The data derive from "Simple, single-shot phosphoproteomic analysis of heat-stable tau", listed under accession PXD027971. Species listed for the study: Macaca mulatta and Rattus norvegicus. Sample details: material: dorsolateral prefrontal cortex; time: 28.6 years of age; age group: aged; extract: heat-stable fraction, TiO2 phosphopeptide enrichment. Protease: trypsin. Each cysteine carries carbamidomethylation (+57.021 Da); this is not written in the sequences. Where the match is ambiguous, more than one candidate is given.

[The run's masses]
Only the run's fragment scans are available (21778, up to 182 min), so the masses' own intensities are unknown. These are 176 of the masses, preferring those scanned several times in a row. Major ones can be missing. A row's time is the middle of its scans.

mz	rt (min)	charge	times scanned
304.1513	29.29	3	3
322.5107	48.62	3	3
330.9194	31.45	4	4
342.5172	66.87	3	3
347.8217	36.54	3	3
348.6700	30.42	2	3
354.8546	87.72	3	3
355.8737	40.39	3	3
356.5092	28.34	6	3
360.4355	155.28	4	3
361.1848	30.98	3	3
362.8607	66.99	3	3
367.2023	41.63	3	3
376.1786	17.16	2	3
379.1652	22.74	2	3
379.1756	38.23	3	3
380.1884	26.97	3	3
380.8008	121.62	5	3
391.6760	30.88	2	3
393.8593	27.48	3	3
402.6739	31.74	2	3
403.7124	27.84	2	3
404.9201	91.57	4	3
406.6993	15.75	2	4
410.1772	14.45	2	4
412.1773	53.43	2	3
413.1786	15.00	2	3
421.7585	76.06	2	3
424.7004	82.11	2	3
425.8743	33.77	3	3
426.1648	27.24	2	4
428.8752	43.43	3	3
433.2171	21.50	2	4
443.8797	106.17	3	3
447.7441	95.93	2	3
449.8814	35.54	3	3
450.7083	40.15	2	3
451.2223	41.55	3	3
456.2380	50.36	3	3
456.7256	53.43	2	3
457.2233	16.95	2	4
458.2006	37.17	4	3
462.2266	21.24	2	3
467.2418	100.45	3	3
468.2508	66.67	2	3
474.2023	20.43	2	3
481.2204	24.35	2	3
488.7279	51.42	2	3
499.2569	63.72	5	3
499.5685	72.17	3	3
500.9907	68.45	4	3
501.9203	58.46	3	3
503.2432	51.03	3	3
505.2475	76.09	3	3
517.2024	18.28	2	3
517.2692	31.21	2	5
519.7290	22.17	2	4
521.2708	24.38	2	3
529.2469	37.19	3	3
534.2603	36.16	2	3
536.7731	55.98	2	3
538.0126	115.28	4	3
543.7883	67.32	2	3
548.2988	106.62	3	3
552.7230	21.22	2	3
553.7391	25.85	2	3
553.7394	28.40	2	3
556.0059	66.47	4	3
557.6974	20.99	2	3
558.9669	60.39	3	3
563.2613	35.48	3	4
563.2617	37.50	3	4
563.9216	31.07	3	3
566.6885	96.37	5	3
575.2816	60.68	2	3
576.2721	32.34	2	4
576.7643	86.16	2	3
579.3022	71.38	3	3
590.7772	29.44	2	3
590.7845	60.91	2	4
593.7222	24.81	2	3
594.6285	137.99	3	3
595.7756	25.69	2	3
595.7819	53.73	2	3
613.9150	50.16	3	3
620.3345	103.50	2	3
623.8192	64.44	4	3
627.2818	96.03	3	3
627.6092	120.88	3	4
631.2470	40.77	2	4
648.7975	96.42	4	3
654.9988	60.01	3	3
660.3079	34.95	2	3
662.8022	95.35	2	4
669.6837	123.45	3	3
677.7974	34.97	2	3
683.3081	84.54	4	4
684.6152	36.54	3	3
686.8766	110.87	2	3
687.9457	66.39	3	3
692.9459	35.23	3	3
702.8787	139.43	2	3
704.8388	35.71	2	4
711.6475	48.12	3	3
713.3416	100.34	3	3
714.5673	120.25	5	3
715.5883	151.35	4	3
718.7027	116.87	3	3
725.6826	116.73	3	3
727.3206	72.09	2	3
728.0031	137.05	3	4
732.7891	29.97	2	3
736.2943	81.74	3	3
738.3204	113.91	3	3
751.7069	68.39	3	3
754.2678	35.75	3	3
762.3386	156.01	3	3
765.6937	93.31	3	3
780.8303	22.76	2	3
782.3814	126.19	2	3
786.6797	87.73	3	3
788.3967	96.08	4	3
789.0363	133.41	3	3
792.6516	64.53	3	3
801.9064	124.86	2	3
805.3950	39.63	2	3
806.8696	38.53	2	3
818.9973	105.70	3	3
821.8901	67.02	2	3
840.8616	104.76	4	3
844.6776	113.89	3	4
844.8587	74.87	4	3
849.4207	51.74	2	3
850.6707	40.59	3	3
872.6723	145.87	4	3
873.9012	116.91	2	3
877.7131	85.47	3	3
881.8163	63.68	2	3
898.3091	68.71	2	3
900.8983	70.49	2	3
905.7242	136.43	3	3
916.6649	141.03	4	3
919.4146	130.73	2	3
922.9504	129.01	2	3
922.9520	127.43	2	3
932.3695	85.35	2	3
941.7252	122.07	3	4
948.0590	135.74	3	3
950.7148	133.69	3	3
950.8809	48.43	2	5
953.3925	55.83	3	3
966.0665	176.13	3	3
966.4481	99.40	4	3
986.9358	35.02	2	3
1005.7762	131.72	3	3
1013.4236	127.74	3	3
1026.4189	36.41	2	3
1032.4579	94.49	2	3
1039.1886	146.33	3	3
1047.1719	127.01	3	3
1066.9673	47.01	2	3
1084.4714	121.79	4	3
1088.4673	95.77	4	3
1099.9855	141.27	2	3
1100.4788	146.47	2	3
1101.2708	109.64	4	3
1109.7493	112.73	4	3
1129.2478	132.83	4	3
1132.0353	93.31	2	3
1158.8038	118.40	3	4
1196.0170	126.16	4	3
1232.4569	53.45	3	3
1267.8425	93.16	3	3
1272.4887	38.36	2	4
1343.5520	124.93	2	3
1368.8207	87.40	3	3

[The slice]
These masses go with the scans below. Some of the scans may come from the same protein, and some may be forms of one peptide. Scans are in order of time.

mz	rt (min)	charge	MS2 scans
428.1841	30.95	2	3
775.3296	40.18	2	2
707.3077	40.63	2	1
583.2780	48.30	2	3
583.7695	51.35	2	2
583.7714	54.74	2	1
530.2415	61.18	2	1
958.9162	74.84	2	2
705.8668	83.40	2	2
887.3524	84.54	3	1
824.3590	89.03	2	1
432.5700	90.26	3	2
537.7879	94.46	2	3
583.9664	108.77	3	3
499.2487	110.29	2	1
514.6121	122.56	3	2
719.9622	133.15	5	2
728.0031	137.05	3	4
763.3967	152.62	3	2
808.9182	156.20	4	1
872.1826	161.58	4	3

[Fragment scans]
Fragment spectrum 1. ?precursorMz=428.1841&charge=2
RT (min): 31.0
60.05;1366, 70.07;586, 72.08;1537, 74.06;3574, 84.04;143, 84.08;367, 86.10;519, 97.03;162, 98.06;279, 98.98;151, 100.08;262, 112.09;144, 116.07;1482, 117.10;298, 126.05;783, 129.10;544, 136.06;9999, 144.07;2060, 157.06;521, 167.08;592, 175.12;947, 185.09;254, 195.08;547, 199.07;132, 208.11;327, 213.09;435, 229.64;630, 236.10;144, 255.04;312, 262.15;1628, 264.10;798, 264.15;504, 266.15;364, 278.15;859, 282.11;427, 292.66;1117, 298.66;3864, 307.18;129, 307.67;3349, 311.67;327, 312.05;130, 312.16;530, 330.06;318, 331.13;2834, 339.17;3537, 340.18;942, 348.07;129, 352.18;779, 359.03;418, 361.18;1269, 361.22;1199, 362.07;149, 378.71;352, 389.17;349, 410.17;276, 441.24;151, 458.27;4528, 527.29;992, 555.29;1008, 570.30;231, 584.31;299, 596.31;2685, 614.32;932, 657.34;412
Best hit: [+42.0106]-TSS[+79.9663]PVSR, very high
Fragment assignments:
| m/z | ion |
|---|---|
| 458.27 | y(4)+ |
| 74.06 | imm(T) |
| 307.67 | y(6)-H3PO4++ |
| 144.07 | b(1)+ |
| 262.15 | y(2)+ |
| 72.08 | imm(V) |
| 116.07 | a(1)+ |
| 60.05 | imm(S) |
| 361.22 | y(3)+ |
| 527.29 | y(5)-H3PO4+ |
| 175.12 | y(1)+ |
| 614.32 | y(6)-H3PO4+ |
| 229.64 | y(4)++ |
| 70.07 | imm(P) |
| 264.15 | y(5)-H3PO4++ |
| 213.09 | b(2)-H2O+ |
| 441.24 | y(4)-NH3+ |
| 112.09 | imm(R-NH3) |

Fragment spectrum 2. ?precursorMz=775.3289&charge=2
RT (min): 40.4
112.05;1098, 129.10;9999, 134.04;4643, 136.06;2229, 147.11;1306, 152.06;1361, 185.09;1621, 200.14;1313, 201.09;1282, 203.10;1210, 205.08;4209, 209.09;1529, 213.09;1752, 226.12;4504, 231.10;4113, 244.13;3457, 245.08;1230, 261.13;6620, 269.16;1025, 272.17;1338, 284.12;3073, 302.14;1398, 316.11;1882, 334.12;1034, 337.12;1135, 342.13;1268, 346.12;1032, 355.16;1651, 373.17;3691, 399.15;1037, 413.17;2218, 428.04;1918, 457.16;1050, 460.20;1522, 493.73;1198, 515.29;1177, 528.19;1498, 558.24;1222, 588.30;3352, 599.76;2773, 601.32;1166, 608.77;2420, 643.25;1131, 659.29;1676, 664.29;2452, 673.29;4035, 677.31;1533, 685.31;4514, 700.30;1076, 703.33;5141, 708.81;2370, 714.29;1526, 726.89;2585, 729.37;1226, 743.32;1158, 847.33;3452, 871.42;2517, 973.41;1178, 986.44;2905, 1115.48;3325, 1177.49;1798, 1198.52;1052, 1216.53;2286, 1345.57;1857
Best hit: N[+0.9840]KESKDPADETEAD, very high
Fragment assignments:
| m/z | ion |
|---|---|
| 703.33 | b(6)+ |
| 134.04 | y(1)+ |
| 685.31 | b(6)-H2O+ |
| 226.12 | b(2)-H2O+ |
| 205.08 | y(2)+ |
| 231.10 | int ET |
| 673.29 | b(12)++ |
| 373.17 | b(3)+ |
| 244.13 | b(2)+ |
| 847.33 | y(8)+ |
| 588.30 | b(5)+ |
| 1115.48 | b(10)+ |
| 284.12 | int DPA |
| 986.44 | b(9)+ |
| 599.76 | b(11)-H2O++ |
| 871.42 | b(8)+ |
| 664.29 | b(12)-H2O++ |
| 608.77 | b(11)++ |
| 708.81 | b(13)++ |
| 1216.53 | b(11)+ |
| 413.17 | int PADE |
| 316.11 | y(3)-H2O+ |
| 1345.57 | b(12)+ |
| 1177.49 | y(11)+ |
| 213.09 | int DP |
| 355.16 | b(3)-H2O+ |
| 185.09 | int DP-CO |
| 460.20 | b(4)+ |
| 302.14 | int TEA |
| 201.09 | int EA |
| 245.08 | int DE |
| 558.24 | b(10)++ |
| 203.10 | int ET-CO |
| 493.73 | b(9)++ |
| 643.25 | int PADETE |
| 700.30 | b(13)-NH3++ |
| 1198.52 | b(11)-H2O+ |
| 399.15 | int DPAD |
| 334.12 | y(3)+ |
| 346.12 | int DET |

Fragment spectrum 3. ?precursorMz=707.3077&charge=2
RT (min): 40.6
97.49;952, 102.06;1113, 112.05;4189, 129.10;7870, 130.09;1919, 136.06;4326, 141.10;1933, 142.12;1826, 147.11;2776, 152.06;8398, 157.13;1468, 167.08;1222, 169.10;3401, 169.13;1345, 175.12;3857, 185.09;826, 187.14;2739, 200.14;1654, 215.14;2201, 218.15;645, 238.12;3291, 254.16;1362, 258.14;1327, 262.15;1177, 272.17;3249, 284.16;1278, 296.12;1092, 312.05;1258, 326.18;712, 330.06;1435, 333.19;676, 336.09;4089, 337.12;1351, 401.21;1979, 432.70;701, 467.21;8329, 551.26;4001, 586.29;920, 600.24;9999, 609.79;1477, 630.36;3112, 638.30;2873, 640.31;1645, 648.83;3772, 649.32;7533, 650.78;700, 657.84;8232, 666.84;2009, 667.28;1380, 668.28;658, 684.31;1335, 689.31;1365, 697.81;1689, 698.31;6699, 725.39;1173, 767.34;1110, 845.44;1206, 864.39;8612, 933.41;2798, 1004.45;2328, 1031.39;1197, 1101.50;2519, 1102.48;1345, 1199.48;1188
Best hit: LTPAS[+79.9663]PESSSTEK, high
Fragment assignments:
| m/z | ion |
|---|---|
| 600.24 | y(11)++ |
| 864.39 | y(8)+ |
| 467.21 | y(9)-H3PO4++ |
| 129.10 | y(1)-H2O+ |
| 698.31 | precursor-H2O++ |
| 336.09 | int PAS[+79.9663] |
| 638.30 | y(6)+ |
| 933.41 | y(9)-H3PO4+ |
| 147.11 | y(1)+ |
| 187.14 | a(2)+ |
| 1101.50 | y(11)-H3PO4+ |
| 1004.45 | y(10)-H3PO4+ |
| 215.14 | b(2)+ |
| 130.09 | y(1)-NH3+ |
| 258.14 | y(2)-H2O+ |
| 1031.39 | y(9)+ |
| 1199.48 | y(11)+ |
| 102.06 | imm(E) |
| 767.34 | y(7)+ |
| 432.70 | y(8)++ |

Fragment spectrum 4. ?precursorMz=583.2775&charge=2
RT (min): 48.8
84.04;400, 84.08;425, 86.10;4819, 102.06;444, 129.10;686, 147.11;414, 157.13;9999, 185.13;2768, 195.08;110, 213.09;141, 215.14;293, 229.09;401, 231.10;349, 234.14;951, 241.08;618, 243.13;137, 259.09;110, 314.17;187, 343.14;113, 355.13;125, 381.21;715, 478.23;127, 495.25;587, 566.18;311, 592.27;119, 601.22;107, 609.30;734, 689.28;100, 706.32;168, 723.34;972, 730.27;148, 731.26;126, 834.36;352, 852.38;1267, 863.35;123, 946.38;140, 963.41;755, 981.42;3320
Best hit: AIEENNNFSK, low or ALEENNNFSK, low
Leucine and isoleucine cannot be told apart here.
Fragment assignments under the best match:
| m/z | ion |
|---|---|
| 157.13 | a(2)+ |
| 86.10 | imm(L/I) |
| 981.42 | y(8)+ |
| 185.13 | b(2)+ |
| 852.38 | y(7)+ |
| 723.34 | y(6)+ |
| 234.14 | y(2)+ |
| 963.41 | y(8)-H2O+ |
| 609.30 | y(5)+ |
| 381.21 | y(3)+ |
| 129.10 | y(1)-H2O+ |
| 241.08 | int EE-H2O |
| 495.25 | y(4)+ |
| 102.06 | imm(E) |
| 84.08 | imm(K-NH3) |
| 147.11 | y(1)+ |
| 229.09 | int NN |
| 84.04 | imm(E-H2O) |
| 231.10 | int EE-CO |
| 215.14 | int IE-CO |
| 314.17 | b(3)+ |
| 706.32 | y(6)-NH3+ |
| 243.13 | int IE |
| 478.23 | y(4)-NH3+ |
| 592.27 | y(5)-NH3+ |
| 343.14 | int NNN |
| 259.09 | int EE |

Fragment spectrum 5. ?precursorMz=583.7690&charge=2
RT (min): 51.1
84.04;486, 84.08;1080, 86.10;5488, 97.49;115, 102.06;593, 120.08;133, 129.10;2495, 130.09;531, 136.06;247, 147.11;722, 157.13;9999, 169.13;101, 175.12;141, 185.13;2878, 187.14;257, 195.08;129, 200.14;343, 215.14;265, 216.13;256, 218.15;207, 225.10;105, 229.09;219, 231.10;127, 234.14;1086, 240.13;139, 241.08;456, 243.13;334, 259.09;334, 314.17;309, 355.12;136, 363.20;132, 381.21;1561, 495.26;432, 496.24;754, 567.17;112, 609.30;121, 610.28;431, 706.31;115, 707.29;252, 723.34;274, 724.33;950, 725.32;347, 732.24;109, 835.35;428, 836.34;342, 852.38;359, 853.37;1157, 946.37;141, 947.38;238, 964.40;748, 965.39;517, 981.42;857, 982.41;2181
Best hit: AIEENNN[+0.9840]FSK, low or AIEENN[+0.9840]NFSK, very low or AIEEN[+0.9840]NNFSK, very low or ALEENNN[+0.9840]FSK, very low
Fragment assignments under the best match:
| m/z | ion |
|---|---|
| 157.13 | a(2)+ |
| 86.10 | imm(L/I) |
| 185.13 | b(2)+ |
| 129.10 | y(1)-H2O+ |
| 982.41 | y(8)+ |
| 381.21 | y(3)+ |
| 853.37 | y(7)+ |
| 234.14 | y(2)+ |
| 84.08 | imm(K-NH3) |
| 724.33 | y(6)+ |
| 496.24 | y(4)+ |
| 964.40 | y(8)-H2O+ |
| 147.11 | y(1)+ |
| 102.06 | imm(E) |
| 130.09 | y(1)-NH3+ |
| 84.04 | imm(E-H2O) |
| 241.08 | int EE-H2O |
| 610.28 | y(5)+ |
| 835.35 | y(7)-H2O+ |
| 836.34 | y(7)-NH3+ |
| 243.13 | int IE |
| 259.09 | int EE |
| 314.17 | b(3)+ |
| 215.14 | int IE-CO |
| 216.13 | y(2)-H2O+ |
| 707.29 | y(6)-NH3+ |
| 229.09 | int NN |
| 120.08 | imm(F) |
| 363.20 | y(3)-H2O+ |
| 231.10 | int EE-CO |
| 706.31 | y(6)-H2O+ |

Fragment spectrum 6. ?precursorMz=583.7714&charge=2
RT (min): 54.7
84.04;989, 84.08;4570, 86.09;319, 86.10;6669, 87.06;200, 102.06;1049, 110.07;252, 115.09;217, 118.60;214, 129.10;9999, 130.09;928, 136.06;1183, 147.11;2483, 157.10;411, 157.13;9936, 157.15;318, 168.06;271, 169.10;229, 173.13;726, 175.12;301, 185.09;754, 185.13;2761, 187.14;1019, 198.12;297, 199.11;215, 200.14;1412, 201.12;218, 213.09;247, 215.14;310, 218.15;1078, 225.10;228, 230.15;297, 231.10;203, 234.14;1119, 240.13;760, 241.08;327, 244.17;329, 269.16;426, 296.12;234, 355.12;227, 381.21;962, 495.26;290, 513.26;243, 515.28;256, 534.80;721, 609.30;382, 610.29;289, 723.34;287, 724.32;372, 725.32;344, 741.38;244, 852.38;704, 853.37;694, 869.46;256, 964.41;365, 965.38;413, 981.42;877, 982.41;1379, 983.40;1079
Best hit: AIEEN[+0.9840]NNFSK, moderate or AIEENN[+0.9840]NFSK, very low or ALEEN[+0.9840]NNFSK, very low
Fragment assignments under the best match:
| m/z | ion |
|---|---|
| 129.10 | y(1)-H2O+ |
| 157.13 | a(2)+ |
| 86.10 | imm(L/I) |
| 84.08 | imm(K-NH3) |
| 185.13 | b(2)+ |
| 147.11 | y(1)+ |
| 982.41 | y(8)+ |
| 234.14 | y(2)+ |
| 102.06 | imm(E) |
| 84.04 | imm(E-H2O) |
| 381.21 | y(3)+ |
| 130.09 | y(1)-NH3+ |
| 853.37 | y(7)+ |
| 965.38 | y(8)-NH3+ |
| 609.30 | y(5)+ |
| 724.32 | y(6)+ |
| 964.41 | y(8)-H2O+ |
| 495.26 | y(4)+ |
| 87.06 | imm(N) |

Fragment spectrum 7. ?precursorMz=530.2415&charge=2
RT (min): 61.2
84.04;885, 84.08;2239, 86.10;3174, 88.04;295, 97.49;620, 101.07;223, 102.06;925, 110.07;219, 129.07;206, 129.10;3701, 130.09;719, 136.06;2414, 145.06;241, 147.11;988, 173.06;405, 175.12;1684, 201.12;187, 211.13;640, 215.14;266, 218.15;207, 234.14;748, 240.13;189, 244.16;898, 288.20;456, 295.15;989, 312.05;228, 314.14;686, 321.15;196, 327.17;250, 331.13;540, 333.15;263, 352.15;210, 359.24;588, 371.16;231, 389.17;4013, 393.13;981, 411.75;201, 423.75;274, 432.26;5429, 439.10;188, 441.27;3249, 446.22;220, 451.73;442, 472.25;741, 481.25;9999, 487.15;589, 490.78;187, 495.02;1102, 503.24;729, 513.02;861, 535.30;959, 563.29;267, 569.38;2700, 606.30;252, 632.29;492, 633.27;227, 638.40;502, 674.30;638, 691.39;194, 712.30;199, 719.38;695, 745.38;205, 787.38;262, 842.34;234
Best hit: unknown

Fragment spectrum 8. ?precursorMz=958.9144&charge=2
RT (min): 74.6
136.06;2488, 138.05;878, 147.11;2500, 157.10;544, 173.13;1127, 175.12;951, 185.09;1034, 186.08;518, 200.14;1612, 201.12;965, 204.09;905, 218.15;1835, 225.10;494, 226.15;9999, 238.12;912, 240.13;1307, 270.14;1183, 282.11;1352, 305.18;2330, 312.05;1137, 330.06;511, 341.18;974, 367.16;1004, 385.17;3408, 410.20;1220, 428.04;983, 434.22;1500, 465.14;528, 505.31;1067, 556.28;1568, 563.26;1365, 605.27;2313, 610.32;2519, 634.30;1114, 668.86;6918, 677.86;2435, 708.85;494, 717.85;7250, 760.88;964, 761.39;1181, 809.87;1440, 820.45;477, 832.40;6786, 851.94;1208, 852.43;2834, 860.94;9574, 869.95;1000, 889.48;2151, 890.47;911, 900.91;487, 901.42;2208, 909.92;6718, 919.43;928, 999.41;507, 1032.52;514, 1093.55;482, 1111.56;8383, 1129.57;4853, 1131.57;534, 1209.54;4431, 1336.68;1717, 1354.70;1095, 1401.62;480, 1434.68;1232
Best hit: SLS[+79.9663]DPKPLS[+79.9663]PTAEESAK, high
Fragment assignments:
| m/z | ion |
|---|---|
| 226.15 | int PK |
| 1111.56 | y(11)-H3PO4+ |
| 717.85 | y(13)++ |
| 668.86 | y(13)-H3PO4++ |
| 832.40 | y(8)+ |
| 909.92 | precursor-H3PO4++ |
| 1209.54 | y(11)+ |
| 385.17 | b(4)-H3PO4+ |
| 610.32 | b(6)-H3PO4+ |
| 147.11 | y(1)+ |
| 305.18 | y(3)+ |
| 605.27 | y(11)++ |
| 218.15 | y(2)+ |
| 200.14 | y(2)-H2O+ |
| 556.28 | y(11)-H3PO4++ |
| 434.22 | y(4)+ |
| 809.87 | y(15)-H3PO4++ |
| 563.26 | y(5)+ |
| 1434.68 | y(13)+ |
| 270.14 | b(3)-H3PO4+ |
| 173.13 | a(2)+ |
| 634.30 | y(6)+ |
| 341.18 | int DPK |
| 201.12 | b(2)+ |
| 465.14 | b(4)-H2O+ |
| 999.41 | y(9)+ |
| 708.85 | y(13)-H2O++ |
| 820.45 | b(8)-H3PO4+ |

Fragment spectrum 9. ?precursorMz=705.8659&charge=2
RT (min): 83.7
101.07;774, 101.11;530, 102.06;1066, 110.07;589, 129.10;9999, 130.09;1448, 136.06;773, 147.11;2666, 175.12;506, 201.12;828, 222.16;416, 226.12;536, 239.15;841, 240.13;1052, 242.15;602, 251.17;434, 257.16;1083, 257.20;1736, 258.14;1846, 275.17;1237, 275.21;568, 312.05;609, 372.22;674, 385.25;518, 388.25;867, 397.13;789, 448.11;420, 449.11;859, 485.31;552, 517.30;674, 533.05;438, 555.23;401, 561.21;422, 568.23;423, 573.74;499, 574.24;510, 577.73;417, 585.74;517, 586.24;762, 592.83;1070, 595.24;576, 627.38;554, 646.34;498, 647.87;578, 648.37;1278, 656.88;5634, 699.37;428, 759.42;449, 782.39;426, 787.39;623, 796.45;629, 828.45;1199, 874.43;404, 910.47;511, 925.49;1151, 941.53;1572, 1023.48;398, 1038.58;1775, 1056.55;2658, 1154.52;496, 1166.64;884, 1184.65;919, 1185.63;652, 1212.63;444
Best hit: KKDLS[+79.9663]LEEIQK, very high
Fragment assignments:
| m/z | ion |
|---|---|
| 129.10 | y(1)-H2O+ |
| 656.88 | precursor-H3PO4++ |
| 147.11 | y(1)+ |
| 1056.55 | y(9)-H3PO4+ |
| 258.14 | y(2)-NH3+ |
| 1038.58 | b(9)-H3PO4+ |
| 257.20 | b(2)+ |
| 941.53 | y(8)-H3PO4+ |
| 130.09 | y(1)-NH3+ |
| 275.17 | y(2)+ |
| 828.45 | y(7)-H3PO4+ |
| 925.49 | b(8)-H3PO4+ |
| 257.16 | y(2)-H2O+ |
| 592.83 | y(10)-H3PO4++ |
| 102.06 | imm(E) |
| 1184.65 | y(10)-H3PO4+ |
| 1166.64 | b(10)-H3PO4+ |
| 388.25 | y(3)+ |
| 101.07 | imm(Q) |
| 372.22 | b(3)+ |
| 517.30 | y(4)+ |
| 796.45 | b(7)-H3PO4+ |
| 242.15 | int IQ |
| 485.31 | b(4)+ |
| 101.11 | a(1)+ |
| 646.34 | y(5)+ |
| 1154.52 | y(9)+ |
| 759.42 | y(6)+ |
| 1023.48 | b(8)+ |

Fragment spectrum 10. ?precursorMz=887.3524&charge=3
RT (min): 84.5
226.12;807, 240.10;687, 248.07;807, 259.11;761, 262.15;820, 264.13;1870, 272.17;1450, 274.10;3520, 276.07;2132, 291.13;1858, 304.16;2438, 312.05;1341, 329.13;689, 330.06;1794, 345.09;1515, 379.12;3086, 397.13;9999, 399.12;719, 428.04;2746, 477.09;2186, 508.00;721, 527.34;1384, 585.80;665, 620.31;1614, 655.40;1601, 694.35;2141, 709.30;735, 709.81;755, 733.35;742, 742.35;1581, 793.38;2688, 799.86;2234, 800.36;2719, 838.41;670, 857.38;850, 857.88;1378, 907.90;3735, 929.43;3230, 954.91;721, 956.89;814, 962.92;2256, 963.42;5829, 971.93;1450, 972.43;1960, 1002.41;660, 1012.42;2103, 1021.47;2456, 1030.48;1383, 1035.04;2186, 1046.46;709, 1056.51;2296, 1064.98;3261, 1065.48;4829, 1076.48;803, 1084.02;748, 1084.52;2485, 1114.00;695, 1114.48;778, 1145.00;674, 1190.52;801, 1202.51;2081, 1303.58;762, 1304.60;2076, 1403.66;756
Best hit: SADCSVQTDDEDS[+79.9663]AEWEQPVRR, high
Fragment assignments:
| m/z | ion |
|---|---|
| 1065.48 | y(18)-H3PO4++ 13C |
| 907.90 | y(15)-H3PO4++ |
| 274.10 | b(3)+ |
| 1064.98 | y(18)-H3PO4++ |
| 800.36 | y(13)-H3PO4++ 13C |
| 1021.47 | y(17)-H3PO4++ |
| 799.86 | y(13)-H3PO4++ |
| 1202.51 | y(20)-H3PO4++ |
| 972.43 | y(16)-H3PO4++ 13C |
| 620.31 | y(10)-H3PO4++ |
| 655.40 | y(5)+ |
| 742.35 | y(12)-H3PO4++ |
| 971.93 | y(16)-H3PO4++ |
| 527.34 | y(4)+ |
| 857.88 | y(14)-H3PO4++ 13C |
| 857.38 | y(14)-H3PO4++ |
| 956.89 | y(15)++ |
| 1145.00 | y(19)-H3PO4++ |
| 585.80 | y(9)++ |

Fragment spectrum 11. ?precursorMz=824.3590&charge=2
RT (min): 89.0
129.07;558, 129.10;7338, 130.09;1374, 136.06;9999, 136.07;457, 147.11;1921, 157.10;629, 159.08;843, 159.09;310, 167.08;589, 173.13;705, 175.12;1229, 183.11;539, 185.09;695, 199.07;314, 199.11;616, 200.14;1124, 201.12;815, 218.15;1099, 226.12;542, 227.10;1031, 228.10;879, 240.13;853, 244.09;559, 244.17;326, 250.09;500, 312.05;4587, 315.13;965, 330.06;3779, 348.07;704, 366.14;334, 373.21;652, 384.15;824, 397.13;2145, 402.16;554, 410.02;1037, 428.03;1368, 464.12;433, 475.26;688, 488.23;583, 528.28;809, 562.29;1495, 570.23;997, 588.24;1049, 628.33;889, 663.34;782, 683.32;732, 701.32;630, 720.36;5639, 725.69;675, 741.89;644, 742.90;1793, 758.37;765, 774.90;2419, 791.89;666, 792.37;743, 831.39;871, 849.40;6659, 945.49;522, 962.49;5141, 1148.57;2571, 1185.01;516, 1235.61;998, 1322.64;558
Best hit: SAS[+79.9663]SSWLEGTSTQAR, moderate or S[+79.9663]ASSSWLEGTSTQAR, very low or SASS[+79.9663]SWLEGTSTQAR, very low
The peaks do not settle the modification site.
Fragment assignments under the best match:
| m/z | ion |
|---|---|
| 849.40 | y(8)+ |
| 720.36 | y(7)+ |
| 962.49 | y(9)+ |
| 1148.57 | y(10)+ |
| 562.29 | y(5)+ |
| 175.12 | y(1)+ |
| 588.24 | b(6)-H3PO4+ |
| 1235.61 | y(11)+ |
| 315.13 | b(4)-H3PO4+ |
| 228.10 | b(3)-H3PO4+ |
| 831.39 | y(8)-H2O+ |
| 159.08 | b(2)+ |
| 663.34 | y(6)+ |
| 475.26 | y(4)+ |
| 701.32 | b(7)-H3PO4+ |
| 1322.64 | y(12)+ |
| 402.16 | b(5)-H3PO4+ |
| 159.09 | imm(W) |

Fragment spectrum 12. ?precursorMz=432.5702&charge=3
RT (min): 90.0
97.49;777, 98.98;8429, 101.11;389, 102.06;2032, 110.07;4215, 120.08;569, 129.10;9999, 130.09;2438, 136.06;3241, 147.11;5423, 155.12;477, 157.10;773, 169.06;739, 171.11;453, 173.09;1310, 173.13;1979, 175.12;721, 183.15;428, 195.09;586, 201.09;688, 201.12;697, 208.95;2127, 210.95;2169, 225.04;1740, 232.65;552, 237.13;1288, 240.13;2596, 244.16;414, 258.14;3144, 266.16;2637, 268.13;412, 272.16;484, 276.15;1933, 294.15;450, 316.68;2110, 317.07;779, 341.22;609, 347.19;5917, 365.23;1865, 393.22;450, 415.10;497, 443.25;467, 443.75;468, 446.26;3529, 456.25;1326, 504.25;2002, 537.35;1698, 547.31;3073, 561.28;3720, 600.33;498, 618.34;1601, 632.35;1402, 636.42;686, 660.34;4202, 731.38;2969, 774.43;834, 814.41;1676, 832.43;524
Best hit: EGVVHGVATVAEK, very high
Fragment assignments:
| m/z | ion |
|---|---|
| 129.10 | y(1)-H2O+ |
| 347.19 | y(3)+ |
| 147.11 | y(1)+ |
| 110.07 | imm(H) |
| 660.34 | b(7)-H2O+ |
| 561.28 | b(6)-H2O+ |
| 446.26 | y(4)+ |
| 258.14 | a(3)+ |
| 547.31 | y(5)+ |
| 731.38 | b(8)-H2O+ |
| 130.09 | y(1)-NH3+ |
| 102.06 | a(1)+ |
| 504.25 | b(5)-H2O+ |
| 173.13 | int TV-CO |
| 276.15 | y(2)+ |
| 618.34 | y(6)+ |
| 456.25 | y(9)++ |
| 173.09 | int AT |
| 237.13 | int VH |
| 774.43 | y(8)+ |
| 157.10 | int GV |
| 169.06 | b(2)-H2O+ |
| 201.12 | int TV |
| 201.09 | int AE |
| 195.09 | int HG |
| 832.43 | b(9)-H2O+ |
| 600.33 | y(6)-H2O+ |
| 272.16 | int VAT |
| 171.11 | int VA |
| 294.15 | int VHG |
| 393.22 | int GVVH |
| 268.13 | b(3)-H2O+ |
| 101.11 | imm(K) |

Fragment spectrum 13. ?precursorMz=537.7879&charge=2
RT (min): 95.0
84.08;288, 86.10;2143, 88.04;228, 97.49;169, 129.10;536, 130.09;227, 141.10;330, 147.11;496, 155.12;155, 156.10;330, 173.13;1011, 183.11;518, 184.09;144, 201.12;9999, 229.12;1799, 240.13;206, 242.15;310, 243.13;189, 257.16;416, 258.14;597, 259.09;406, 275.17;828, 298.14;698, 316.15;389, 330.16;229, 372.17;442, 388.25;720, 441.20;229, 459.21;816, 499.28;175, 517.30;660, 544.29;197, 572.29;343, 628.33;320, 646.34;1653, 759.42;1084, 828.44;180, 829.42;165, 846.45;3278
Compared with scan 9, the neutral mass is about 336.16 Da lighter. Shared peaks include that scan's y(1)+, y(2)+, y(3)+, y(4)+, y(5)+ and y(6)+.
Best hit: DLSLEEIQK, very high
Fragment assignments:
| m/z | ion |
|---|---|
| 201.12 | a(2)+ |
| 846.45 | y(7)+ |
| 86.10 | imm(L/I) |
| 229.12 | b(2)+ |
| 646.34 | y(5)+ |
| 759.42 | y(6)+ |
| 275.17 | y(2)+ |
| 459.21 | int SLEE |
| 388.25 | y(3)+ |
| 298.14 | b(3)-H2O+ |
| 517.30 | y(4)+ |
| 258.14 | y(2)-NH3+ |
| 129.10 | y(1)-H2O+ |
| 147.11 | y(1)+ |
| 372.17 | int LEE |
| 257.16 | y(2)-H2O+ |
| 259.09 | int EE |
| 316.15 | b(3)+ |
| 628.33 | y(5)-H2O+ |
| 242.15 | int IQ |
| 84.08 | imm(K-NH3) |
| 330.16 | int SLE |
| 88.04 | a(1)+ |
| 130.09 | y(1)-NH3+ |
| 243.13 | int LE |
| 828.44 | y(7)-H2O+ |
| 499.28 | y(4)-H2O+ |
| 829.42 | y(7)-NH3+ |

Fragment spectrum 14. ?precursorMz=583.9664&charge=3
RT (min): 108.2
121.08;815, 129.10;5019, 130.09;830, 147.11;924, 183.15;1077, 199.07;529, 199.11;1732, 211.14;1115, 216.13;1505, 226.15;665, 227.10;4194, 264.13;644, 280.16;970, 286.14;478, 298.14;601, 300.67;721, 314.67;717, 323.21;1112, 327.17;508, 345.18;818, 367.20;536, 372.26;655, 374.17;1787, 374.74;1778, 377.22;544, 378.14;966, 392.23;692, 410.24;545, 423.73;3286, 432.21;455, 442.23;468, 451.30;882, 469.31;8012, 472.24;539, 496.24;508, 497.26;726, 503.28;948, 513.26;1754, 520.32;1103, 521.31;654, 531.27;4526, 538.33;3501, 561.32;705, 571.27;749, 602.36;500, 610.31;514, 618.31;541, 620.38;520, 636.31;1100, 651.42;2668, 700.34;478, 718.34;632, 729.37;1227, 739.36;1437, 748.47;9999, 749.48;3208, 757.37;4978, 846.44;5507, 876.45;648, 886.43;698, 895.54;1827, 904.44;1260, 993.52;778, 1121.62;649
Best hit: SKESVPEFPLS[+79.9663]PPKK, very high
Fragment assignments:
| m/z | ion |
|---|---|
| 748.47 | y(7)-H3PO4+ |
| 469.31 | y(4)+ |
| 846.44 | y(7)+ |
| 129.10 | y(1)-H2O+ |
| 757.37 | b(7)+ |
| 531.27 | b(5)+ |
| 227.10 | int PE |
| 538.33 | y(5)-H3PO4+ |
| 423.73 | y(7)++ |
| 651.42 | y(6)-H3PO4+ |
| 895.54 | y(8)-H3PO4+ |
| 374.17 | int PEF |
| 374.74 | y(7)-H3PO4++ |
| 513.26 | b(5)-H2O+ |
| 199.11 | b(2)-NH3+ |
| 216.13 | b(2)+ |
| 739.36 | b(7)-H2O+ |
| 904.44 | b(8)+ |
| 729.37 | a(7)+ |
| 211.14 | int PL |
| 323.21 | int PPK |
| 636.31 | y(5)+ |
| 183.15 | int PL-CO |
| 378.14 | int PLS[+79.9663] |
| 503.28 | a(5)+ |
| 147.11 | y(1)+ |
| 451.30 | y(4)-H2O+ |
| 130.09 | y(1)-NH3+ |
| 345.18 | b(3)+ |
| 993.52 | y(8)+ |
| 497.26 | y(8)++ |
| 314.67 | b(6)++ |
| 561.32 | y(10)-H3PO4++ |
| 886.43 | b(8)-H2O+ |
| 226.15 | int PK |
| 372.26 | y(3)+ |
| 1121.62 | y(10)-H3PO4+ |
| 876.45 | a(8)+ |
| 610.31 | y(10)++ |
| 327.17 | b(3)-H2O+ |
| 700.34 | int PLS[+79.9663]PPK |
| 432.21 | b(4)+ |

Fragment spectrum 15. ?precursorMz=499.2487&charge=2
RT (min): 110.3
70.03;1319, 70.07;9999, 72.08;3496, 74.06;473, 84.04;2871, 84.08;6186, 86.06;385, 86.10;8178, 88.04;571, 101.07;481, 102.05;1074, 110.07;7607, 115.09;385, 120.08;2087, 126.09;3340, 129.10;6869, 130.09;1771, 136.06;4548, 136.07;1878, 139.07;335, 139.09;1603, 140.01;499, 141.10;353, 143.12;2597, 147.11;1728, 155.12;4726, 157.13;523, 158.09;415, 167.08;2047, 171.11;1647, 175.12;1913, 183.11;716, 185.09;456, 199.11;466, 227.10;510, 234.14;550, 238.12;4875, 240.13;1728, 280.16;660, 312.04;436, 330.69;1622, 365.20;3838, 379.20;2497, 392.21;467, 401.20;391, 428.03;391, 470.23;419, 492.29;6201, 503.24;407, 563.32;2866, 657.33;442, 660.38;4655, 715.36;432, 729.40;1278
Best hit: GLS[+79.9663]PALGFR, very high
Fragment assignments:
| m/z | ion |
|---|---|
| 70.07 | imm(P) |
| 86.10 | imm(L/I) |
| 492.29 | y(4)+ |
| 660.38 | y(6)+ |
| 365.20 | y(7)-H3PO4++ |
| 563.32 | y(5)+ |
| 143.12 | a(2)+ |
| 379.20 | y(3)+ |
| 120.08 | imm(F) |
| 175.12 | y(1)+ |
| 240.13 | b(3)-H3PO4+ |
| 171.11 | b(2)+ |
| 330.69 | y(6)++ |
| 729.40 | y(7)-H3PO4+ |
| 158.09 | y(1)-NH3+ |

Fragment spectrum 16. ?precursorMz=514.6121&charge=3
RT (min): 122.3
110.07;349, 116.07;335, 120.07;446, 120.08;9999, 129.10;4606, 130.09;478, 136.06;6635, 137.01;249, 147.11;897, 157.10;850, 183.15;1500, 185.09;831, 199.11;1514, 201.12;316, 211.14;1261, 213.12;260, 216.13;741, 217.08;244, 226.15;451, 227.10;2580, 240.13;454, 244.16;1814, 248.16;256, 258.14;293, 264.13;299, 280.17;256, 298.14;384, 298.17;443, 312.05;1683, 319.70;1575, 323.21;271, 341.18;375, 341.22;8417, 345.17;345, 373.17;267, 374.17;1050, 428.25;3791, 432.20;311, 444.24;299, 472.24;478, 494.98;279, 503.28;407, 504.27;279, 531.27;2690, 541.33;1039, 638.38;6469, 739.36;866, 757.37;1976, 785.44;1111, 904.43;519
Relative to scan 14, the neutral mass is about 208.06 Da lighter. The peaks in common include scan 14's b(2)+, b(3)+, b(4)+, b(5)+, b(7)+, b(8)+ and y(1)+. Moved by the same mass, divided by the ion's charge: scan 14's y(5)+ to 428.25 (y(4)+ here), y(7)+ to 638.38 (y(6)+ here), y(7)++ to 319.70 (y(6)++ here), y(8)+ to 785.44 (y(7)+ here).
Best hit: SKESVPEFPLSPPK, very high
Fragment assignments:
| m/z | ion |
|---|---|
| 120.08 | imm(F) |
| 341.22 | y(3)+ |
| 638.38 | y(6)+ |
| 129.10 | y(1)-H2O+ |
| 428.25 | y(4)+ |
| 531.27 | b(5)+ |
| 227.10 | int PE |
| 757.37 | b(7)+ |
| 244.16 | y(2)+ |
| 319.70 | y(6)++ |
| 199.11 | b(2)-NH3+ |
| 183.15 | int PL-CO |
| 211.14 | int PL |
| 785.44 | y(7)+ |
| 374.17 | int PEF |
| 541.33 | y(5)+ |
| 147.11 | y(1)+ |
| 739.36 | b(7)-H2O+ |
| 157.10 | int SP-CO |
| 185.09 | int SP |
| 216.13 | b(2)+ |
| 904.43 | b(8)+ |
| 130.09 | y(1)-NH3+ |
| 240.13 | int KE-H2O |
| 226.15 | y(2)-H2O+ |
| 298.17 | int PLS |
| 503.28 | a(5)+ |
| 345.17 | b(3)+ |
| 201.12 | int LS |
| 432.20 | b(4)+ |
| 444.24 | int KESV |
| 258.14 | int KE |
| 323.21 | y(3)-H2O+ |
| 280.17 | int PLS-H2O |
| 217.08 | int ES |

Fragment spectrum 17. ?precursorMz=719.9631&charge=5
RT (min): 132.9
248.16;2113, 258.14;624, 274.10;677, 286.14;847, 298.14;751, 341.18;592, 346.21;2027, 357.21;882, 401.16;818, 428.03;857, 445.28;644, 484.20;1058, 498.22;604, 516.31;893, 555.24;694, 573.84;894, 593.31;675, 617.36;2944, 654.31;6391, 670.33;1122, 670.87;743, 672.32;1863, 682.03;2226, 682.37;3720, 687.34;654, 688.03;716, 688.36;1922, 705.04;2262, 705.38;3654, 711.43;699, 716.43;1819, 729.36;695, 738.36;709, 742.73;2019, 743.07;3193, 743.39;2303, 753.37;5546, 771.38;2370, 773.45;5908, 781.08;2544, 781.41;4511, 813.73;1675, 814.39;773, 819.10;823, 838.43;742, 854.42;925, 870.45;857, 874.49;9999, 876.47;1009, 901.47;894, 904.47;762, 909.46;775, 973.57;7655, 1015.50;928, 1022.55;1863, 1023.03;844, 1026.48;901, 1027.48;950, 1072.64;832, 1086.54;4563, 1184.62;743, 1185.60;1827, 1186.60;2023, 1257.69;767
Best hit: EGVVHGVAT[+79.9663]VAEKTKEQVT[+79.9663]NVGGAVVTGVTAVAQK as its M+2 isotope, very low or EGVVHGVAT[+79.9663]VAEKT[+79.9663]KEQVTNVGGAVVTGVTAVAQK as its M+2 isotope, very low or EGVVHGVAT[+79.9663]VAEKT[+79.9663]KEQVTN[+0.9840]VGGAVVTGVTAVAQK as its M+1 isotope, very low
Fragment assignments under the best match:
| m/z | ion |
|---|---|
| 874.49 | y(9)+ |
| 973.57 | y(10)+ |
| 773.45 | y(8)+ |
| 617.36 | y(6)+ |
| 346.21 | y(3)+ |
| 716.43 | y(7)+ |
| 670.33 | b(13)-H2O++ |
| 516.31 | y(5)+ |
| 357.21 | int VVTG |
| 286.14 | b(3)+ |
| 1072.64 | y(11)+ |
| 1257.69 | y(14)+ |
| 445.28 | y(4)+ |
| 258.14 | a(3)+ |

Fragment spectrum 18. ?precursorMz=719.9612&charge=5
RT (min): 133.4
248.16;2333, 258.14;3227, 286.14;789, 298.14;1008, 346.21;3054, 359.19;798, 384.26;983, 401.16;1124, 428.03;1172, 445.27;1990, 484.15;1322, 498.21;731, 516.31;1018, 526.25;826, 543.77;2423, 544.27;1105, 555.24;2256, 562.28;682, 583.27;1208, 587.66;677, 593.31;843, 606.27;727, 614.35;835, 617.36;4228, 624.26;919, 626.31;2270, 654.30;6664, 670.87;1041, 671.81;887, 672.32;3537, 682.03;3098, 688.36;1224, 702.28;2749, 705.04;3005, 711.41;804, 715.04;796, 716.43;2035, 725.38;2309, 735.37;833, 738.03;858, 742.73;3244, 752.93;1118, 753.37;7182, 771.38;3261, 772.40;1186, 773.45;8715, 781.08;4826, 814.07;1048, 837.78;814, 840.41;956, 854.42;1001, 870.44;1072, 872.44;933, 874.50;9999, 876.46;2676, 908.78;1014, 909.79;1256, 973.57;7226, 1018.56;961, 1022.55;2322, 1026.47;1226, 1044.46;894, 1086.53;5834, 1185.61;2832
Best hit: EGVVHGVAT[+79.9663]VAEKT[+79.9663]KEQVTN[+0.9840]VGGAVVTGVTAVAQK as its M+1 isotope, very low or EGVVHGVAT[+79.9663]VAEKTKEQVT[+79.9663]NVGGAVVTGVTAVAQK as its M+2 isotope, very low or EGVVHGVAT[+79.9663]VAEKT[+79.9663]KEQVTNVGGAVVTGVTAVAQK as its M+2 isotope, very low or EGVVHGVAT[+79.9663]VAEKT[+79.9663]KEQ[+0.9840]VTNVGGAVVTGVTAVAQK as its M+1 isotope, very low
Fragment assignments under the best match:
| m/z | ion |
|---|---|
| 874.50 | y(9)+ |
| 773.45 | y(8)+ |
| 973.57 | y(10)+ |
| 617.36 | y(6)+ |
| 258.14 | a(3)+ |
| 346.21 | y(3)+ |
| 716.43 | y(7)+ |
| 445.27 | y(4)+ |
| 516.31 | y(5)+ |
| 359.19 | int TGVT |
| 286.14 | b(3)+ |
| 606.27 | b(12)-H2O++ |

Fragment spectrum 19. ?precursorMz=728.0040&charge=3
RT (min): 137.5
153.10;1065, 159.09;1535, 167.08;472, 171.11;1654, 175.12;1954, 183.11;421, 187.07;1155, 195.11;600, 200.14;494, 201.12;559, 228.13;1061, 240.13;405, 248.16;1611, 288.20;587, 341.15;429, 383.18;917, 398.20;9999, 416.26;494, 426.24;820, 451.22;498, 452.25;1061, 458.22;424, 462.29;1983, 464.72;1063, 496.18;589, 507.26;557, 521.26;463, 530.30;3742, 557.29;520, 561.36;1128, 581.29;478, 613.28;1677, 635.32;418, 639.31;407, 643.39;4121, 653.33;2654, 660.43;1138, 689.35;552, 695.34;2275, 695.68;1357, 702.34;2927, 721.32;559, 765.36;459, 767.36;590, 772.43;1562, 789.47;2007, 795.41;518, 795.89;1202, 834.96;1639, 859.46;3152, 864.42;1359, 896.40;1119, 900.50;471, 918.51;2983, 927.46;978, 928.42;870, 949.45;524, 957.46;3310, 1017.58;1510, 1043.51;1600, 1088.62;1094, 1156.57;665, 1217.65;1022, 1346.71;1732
Best hit: GLGEHRDYLS[+79.9663]DSELNQLR, very high
Fragment assignments:
| m/z | ion |
|---|---|
| 643.39 | y(5)+ |
| 530.30 | y(4)+ |
| 957.46 | y(8)-NH3+ |
| 859.46 | y(7)+ |
| 695.34 | precursor-H3PO4+++ |
| 175.12 | y(1)+ |
| 613.28 | b(11)-H3PO4++ |
| 171.11 | b(2)+ |
| 1043.51 | y(9)-H3PO4+ |
| 772.43 | y(6)+ |
| 864.42 | y(14)-H3PO4++ |
| 795.89 | y(13)-H3PO4++ |
| 187.07 | int GE |
| 153.10 | b(2)-H2O+ |
| 464.72 | b(8)++ |
| 228.13 | b(3)+ |
| 383.18 | b(7)++ |
| 928.42 | b(8)+ |
| 288.20 | y(2)+ |
| 721.32 | b(13)-H3PO4++ |
| 416.26 | y(3)+ |
| 200.14 | a(3)+ |
| 521.26 | b(9)++ |
| 765.36 | b(7)+ |

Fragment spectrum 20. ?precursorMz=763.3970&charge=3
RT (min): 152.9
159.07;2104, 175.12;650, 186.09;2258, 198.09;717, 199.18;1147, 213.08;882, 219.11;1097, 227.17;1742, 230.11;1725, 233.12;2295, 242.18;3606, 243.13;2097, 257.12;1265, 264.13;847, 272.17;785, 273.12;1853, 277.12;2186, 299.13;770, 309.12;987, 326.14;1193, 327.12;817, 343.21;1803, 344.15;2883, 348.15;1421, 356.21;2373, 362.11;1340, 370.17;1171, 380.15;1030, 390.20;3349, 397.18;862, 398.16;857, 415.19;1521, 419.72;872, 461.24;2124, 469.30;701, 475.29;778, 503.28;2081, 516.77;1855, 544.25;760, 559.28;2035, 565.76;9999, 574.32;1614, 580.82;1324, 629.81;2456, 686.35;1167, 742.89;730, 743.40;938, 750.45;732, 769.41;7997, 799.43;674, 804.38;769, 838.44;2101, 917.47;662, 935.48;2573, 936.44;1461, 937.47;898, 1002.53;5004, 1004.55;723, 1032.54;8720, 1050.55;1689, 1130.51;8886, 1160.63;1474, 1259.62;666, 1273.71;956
Best hit: ASGQAFELILKPPS[+79.9663]PISEAPR, very high
Fragment assignments:
| m/z | ion |
|---|---|
| 565.76 | y(10)++ |
| 1130.51 | y(10)+ |
| 1032.54 | y(10)-H3PO4+ |
| 769.41 | y(7)+ |
| 242.18 | int LK |
| 390.20 | int FEL |
| 344.15 | b(4)+ |
| 935.48 | y(9)-H3PO4+ |
| 629.81 | y(11)++ |
| 356.21 | int ELI |
| 186.09 | int GQ |
| 277.12 | int FE |
| 461.24 | int AFEL |
| 159.07 | b(2)+ |
| 838.44 | y(8)-H3PO4+ |
| 243.13 | int EL |
| 503.28 | int FELI |
| 559.28 | y(5)+ |
| 516.77 | y(10)-H3PO4++ |
| 273.12 | int SGQ |
| 343.21 | y(3)+ |
| 227.17 | int LI |
| 415.19 | b(5)+ |
| 1160.63 | y(11)-H3PO4+ |
| 348.15 | int AFE |
| 362.11 | int PPS[+79.9663] |
| 580.82 | y(11)-H3PO4++ |
| 257.12 | int GQA |
| 326.14 | b(4)-H2O+ |
| 686.35 | y(12)++ |
| 199.18 | int LI-CO |
| 219.11 | int AF |
| 1273.71 | y(12)-H3PO4+ |
| 743.40 | y(13)++ 13C |
| 419.72 | y(8)-H3PO4++ |
| 397.18 | b(5)-H2O+ |
| 398.16 | b(5)-NH3+ |
| 327.12 | b(4)-NH3+ |
| 272.17 | y(2)+ |
| 804.38 | b(8)+ |
| 544.25 | b(6)-H2O+ |
| 750.45 | y(14)-H3PO4++ |
| 742.89 | y(13)++ |
| 198.09 | b(3)-H2O+ |
| 469.30 | int ELIL |
| 799.43 | y(14)++ |
| 917.47 | b(9)+ |
| 175.12 | y(1)+ |

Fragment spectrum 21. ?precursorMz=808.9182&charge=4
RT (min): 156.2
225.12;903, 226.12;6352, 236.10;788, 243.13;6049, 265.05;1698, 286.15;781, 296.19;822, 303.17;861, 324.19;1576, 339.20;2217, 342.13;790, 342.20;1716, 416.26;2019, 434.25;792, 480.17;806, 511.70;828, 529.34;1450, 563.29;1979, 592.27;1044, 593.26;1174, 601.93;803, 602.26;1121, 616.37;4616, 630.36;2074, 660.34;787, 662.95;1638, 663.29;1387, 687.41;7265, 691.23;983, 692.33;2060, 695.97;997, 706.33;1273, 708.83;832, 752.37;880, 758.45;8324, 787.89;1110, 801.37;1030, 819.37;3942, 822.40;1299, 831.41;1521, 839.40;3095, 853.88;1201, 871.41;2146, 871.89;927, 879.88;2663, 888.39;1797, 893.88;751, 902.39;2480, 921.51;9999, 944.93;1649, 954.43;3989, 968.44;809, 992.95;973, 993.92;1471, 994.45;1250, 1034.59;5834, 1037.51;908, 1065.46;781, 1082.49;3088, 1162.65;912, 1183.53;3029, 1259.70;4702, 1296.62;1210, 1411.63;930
Best hit: TLPS[+79.9663]PPPEEAHLPLAGQASPQLYAASLLQR, low or TLPSPPPEEAHLPLAGQAS[+79.9663]PQLYAASLLQR, very low or T[+79.9663]LPSPPPEEAHLPLAGQASPQLYAASLLQR, very low
The peaks do not settle the modification site.
Fragment assignments under the best match:
| m/z | ion |
|---|---|
| 921.51 | y(8)+ |
| 758.45 | y(7)+ |
| 687.41 | y(6)+ |
| 1034.59 | y(9)+ |
| 1259.70 | y(11)+ |
| 616.37 | y(5)+ |
| 339.20 | int PQL |
| 630.36 | y(11)++ |
| 416.26 | y(3)+ |
| 529.34 | y(4)+ |
| 1162.65 | y(10)+ |
| 303.17 | y(2)+ |
| 286.15 | y(2)-NH3+ |

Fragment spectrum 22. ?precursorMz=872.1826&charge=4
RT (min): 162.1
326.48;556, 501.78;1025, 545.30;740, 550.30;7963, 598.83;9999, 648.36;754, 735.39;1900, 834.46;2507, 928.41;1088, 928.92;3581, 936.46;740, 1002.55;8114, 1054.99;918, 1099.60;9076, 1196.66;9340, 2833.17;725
Best hit: ISKFS[+79.9663]PIEEAKDVESDLASYPPPAVSSSLVSR, moderate or IS[+79.9663]KFSPIEEAKDVESDLASYPPPAVSSSLVSR, very low
The peaks do not settle the modification site.
Fragment assignments under the best match:
| m/z | ion |
|---|---|
| 598.83 | y(12)++ |
| 1196.66 | y(12)+ |
| 1099.60 | y(11)+ |
| 1002.55 | y(10)+ |
| 550.30 | y(11)++ |
| 834.46 | y(8)+ |
| 735.39 | y(7)+ |
| 928.41 | b(16)++ |
| 501.78 | y(10)++ |
| 1054.99 | b(19)-H2O++ |
| 648.36 | y(6)+ |
| 545.30 | b(5)-H3PO4+ |

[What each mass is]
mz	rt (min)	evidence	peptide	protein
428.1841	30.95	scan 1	[+42.0106]-TSS[+79.9663]PVSR	Protein FAM195B (G7NHA3)
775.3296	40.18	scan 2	N[+0.9840]KESKDPADETEAD	Stathmin (G7MHQ3)
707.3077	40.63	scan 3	LTPAS[+79.9663]PESSSTEK	Sequestosome-1 (G7MUJ2)
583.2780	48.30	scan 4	AIEENNNFSK (I or L uncertain)	Stathmin (G7MHQ3) (or a close relative)
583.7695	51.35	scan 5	AIEENNN[+0.9840]FSK (site uncertain)	Stathmin (G7MHQ3) (or a close relative)
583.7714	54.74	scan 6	AIEEN[+0.9840]NNFSK (site uncertain)	Stathmin (G7MHQ3) (or a close relative)
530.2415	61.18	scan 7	not assigned	-
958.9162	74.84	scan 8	SLS[+79.9663]DPKPLS[+79.9663]PTAEESAK	BSN
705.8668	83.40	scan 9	KKDLS[+79.9663]LEEIQK	Stathmin (G7MHQ3) (or a close relative)
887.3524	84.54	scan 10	SADCSVQTDDEDS[+79.9663]AEWEQPVRR	BSN
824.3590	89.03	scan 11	SAS[+79.9663]SSWLEGTSTQAR (site uncertain)	cGMP-dependent protein kinase interacting domain-containing protein (A0A5F7ZIP2)
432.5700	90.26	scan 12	EGVVHGVATVAEK	SNCA
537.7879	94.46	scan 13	DLSLEEIQK	Stathmin (G7MHQ3) (or a close relative)
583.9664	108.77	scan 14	SKESVPEFPLS[+79.9663]PPKK	Stathmin (G7MHQ3)
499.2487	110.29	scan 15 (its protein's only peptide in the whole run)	GLS[+79.9663]PALGFR	CABP1 (rests on one peptide)
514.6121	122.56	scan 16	SKESVPEFPLSPPK	Stathmin (G7MHQ3)
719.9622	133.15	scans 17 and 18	EGVVHGVAT[+79.9663]VAEKT[+79.9663]KEQVTN[+0.9840]VGGAVVTGVTAVAQK as its M+1 isotope (modification uncertain)	SNCA
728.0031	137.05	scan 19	GLGEHRDYLS[+79.9663]DSELNQLR	BSN
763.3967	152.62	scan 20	ASGQAFELILKPPS[+79.9663]PISEAPR	a variant or close relative of Stathmin (G7MHQ3)
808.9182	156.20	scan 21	TLPS[+79.9663]PPPEEAHLPLAGQASPQLYAASLLQR (site uncertain)	BSN
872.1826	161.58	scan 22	ISKFS[+79.9663]PIEEAKDVESDLASYPPPAVSSSLVSR (site uncertain)	BSN

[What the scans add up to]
- Scans 2, 4, 5, 6, 9, 13, 14, 16 and 20: 7 peptides of Stathmin (EGK_00403, G7MHQ3) or of its close relatives.
- Scans 8, 10, 19, 21 and 22: 5 peptides of Bassoon presynaptic cytomatrix protein (BSN, F7G7A7). These scans cover residues 2389-2410, 2631-2647, 2678-2707, 2786-2803 and 3151-3182 of its 3722 residues.
- Scans 12, 17 and 18: 2 peptides of Alpha-synuclein (SNCA, P61143). These scans cover residues 46-80 of its 140 residues.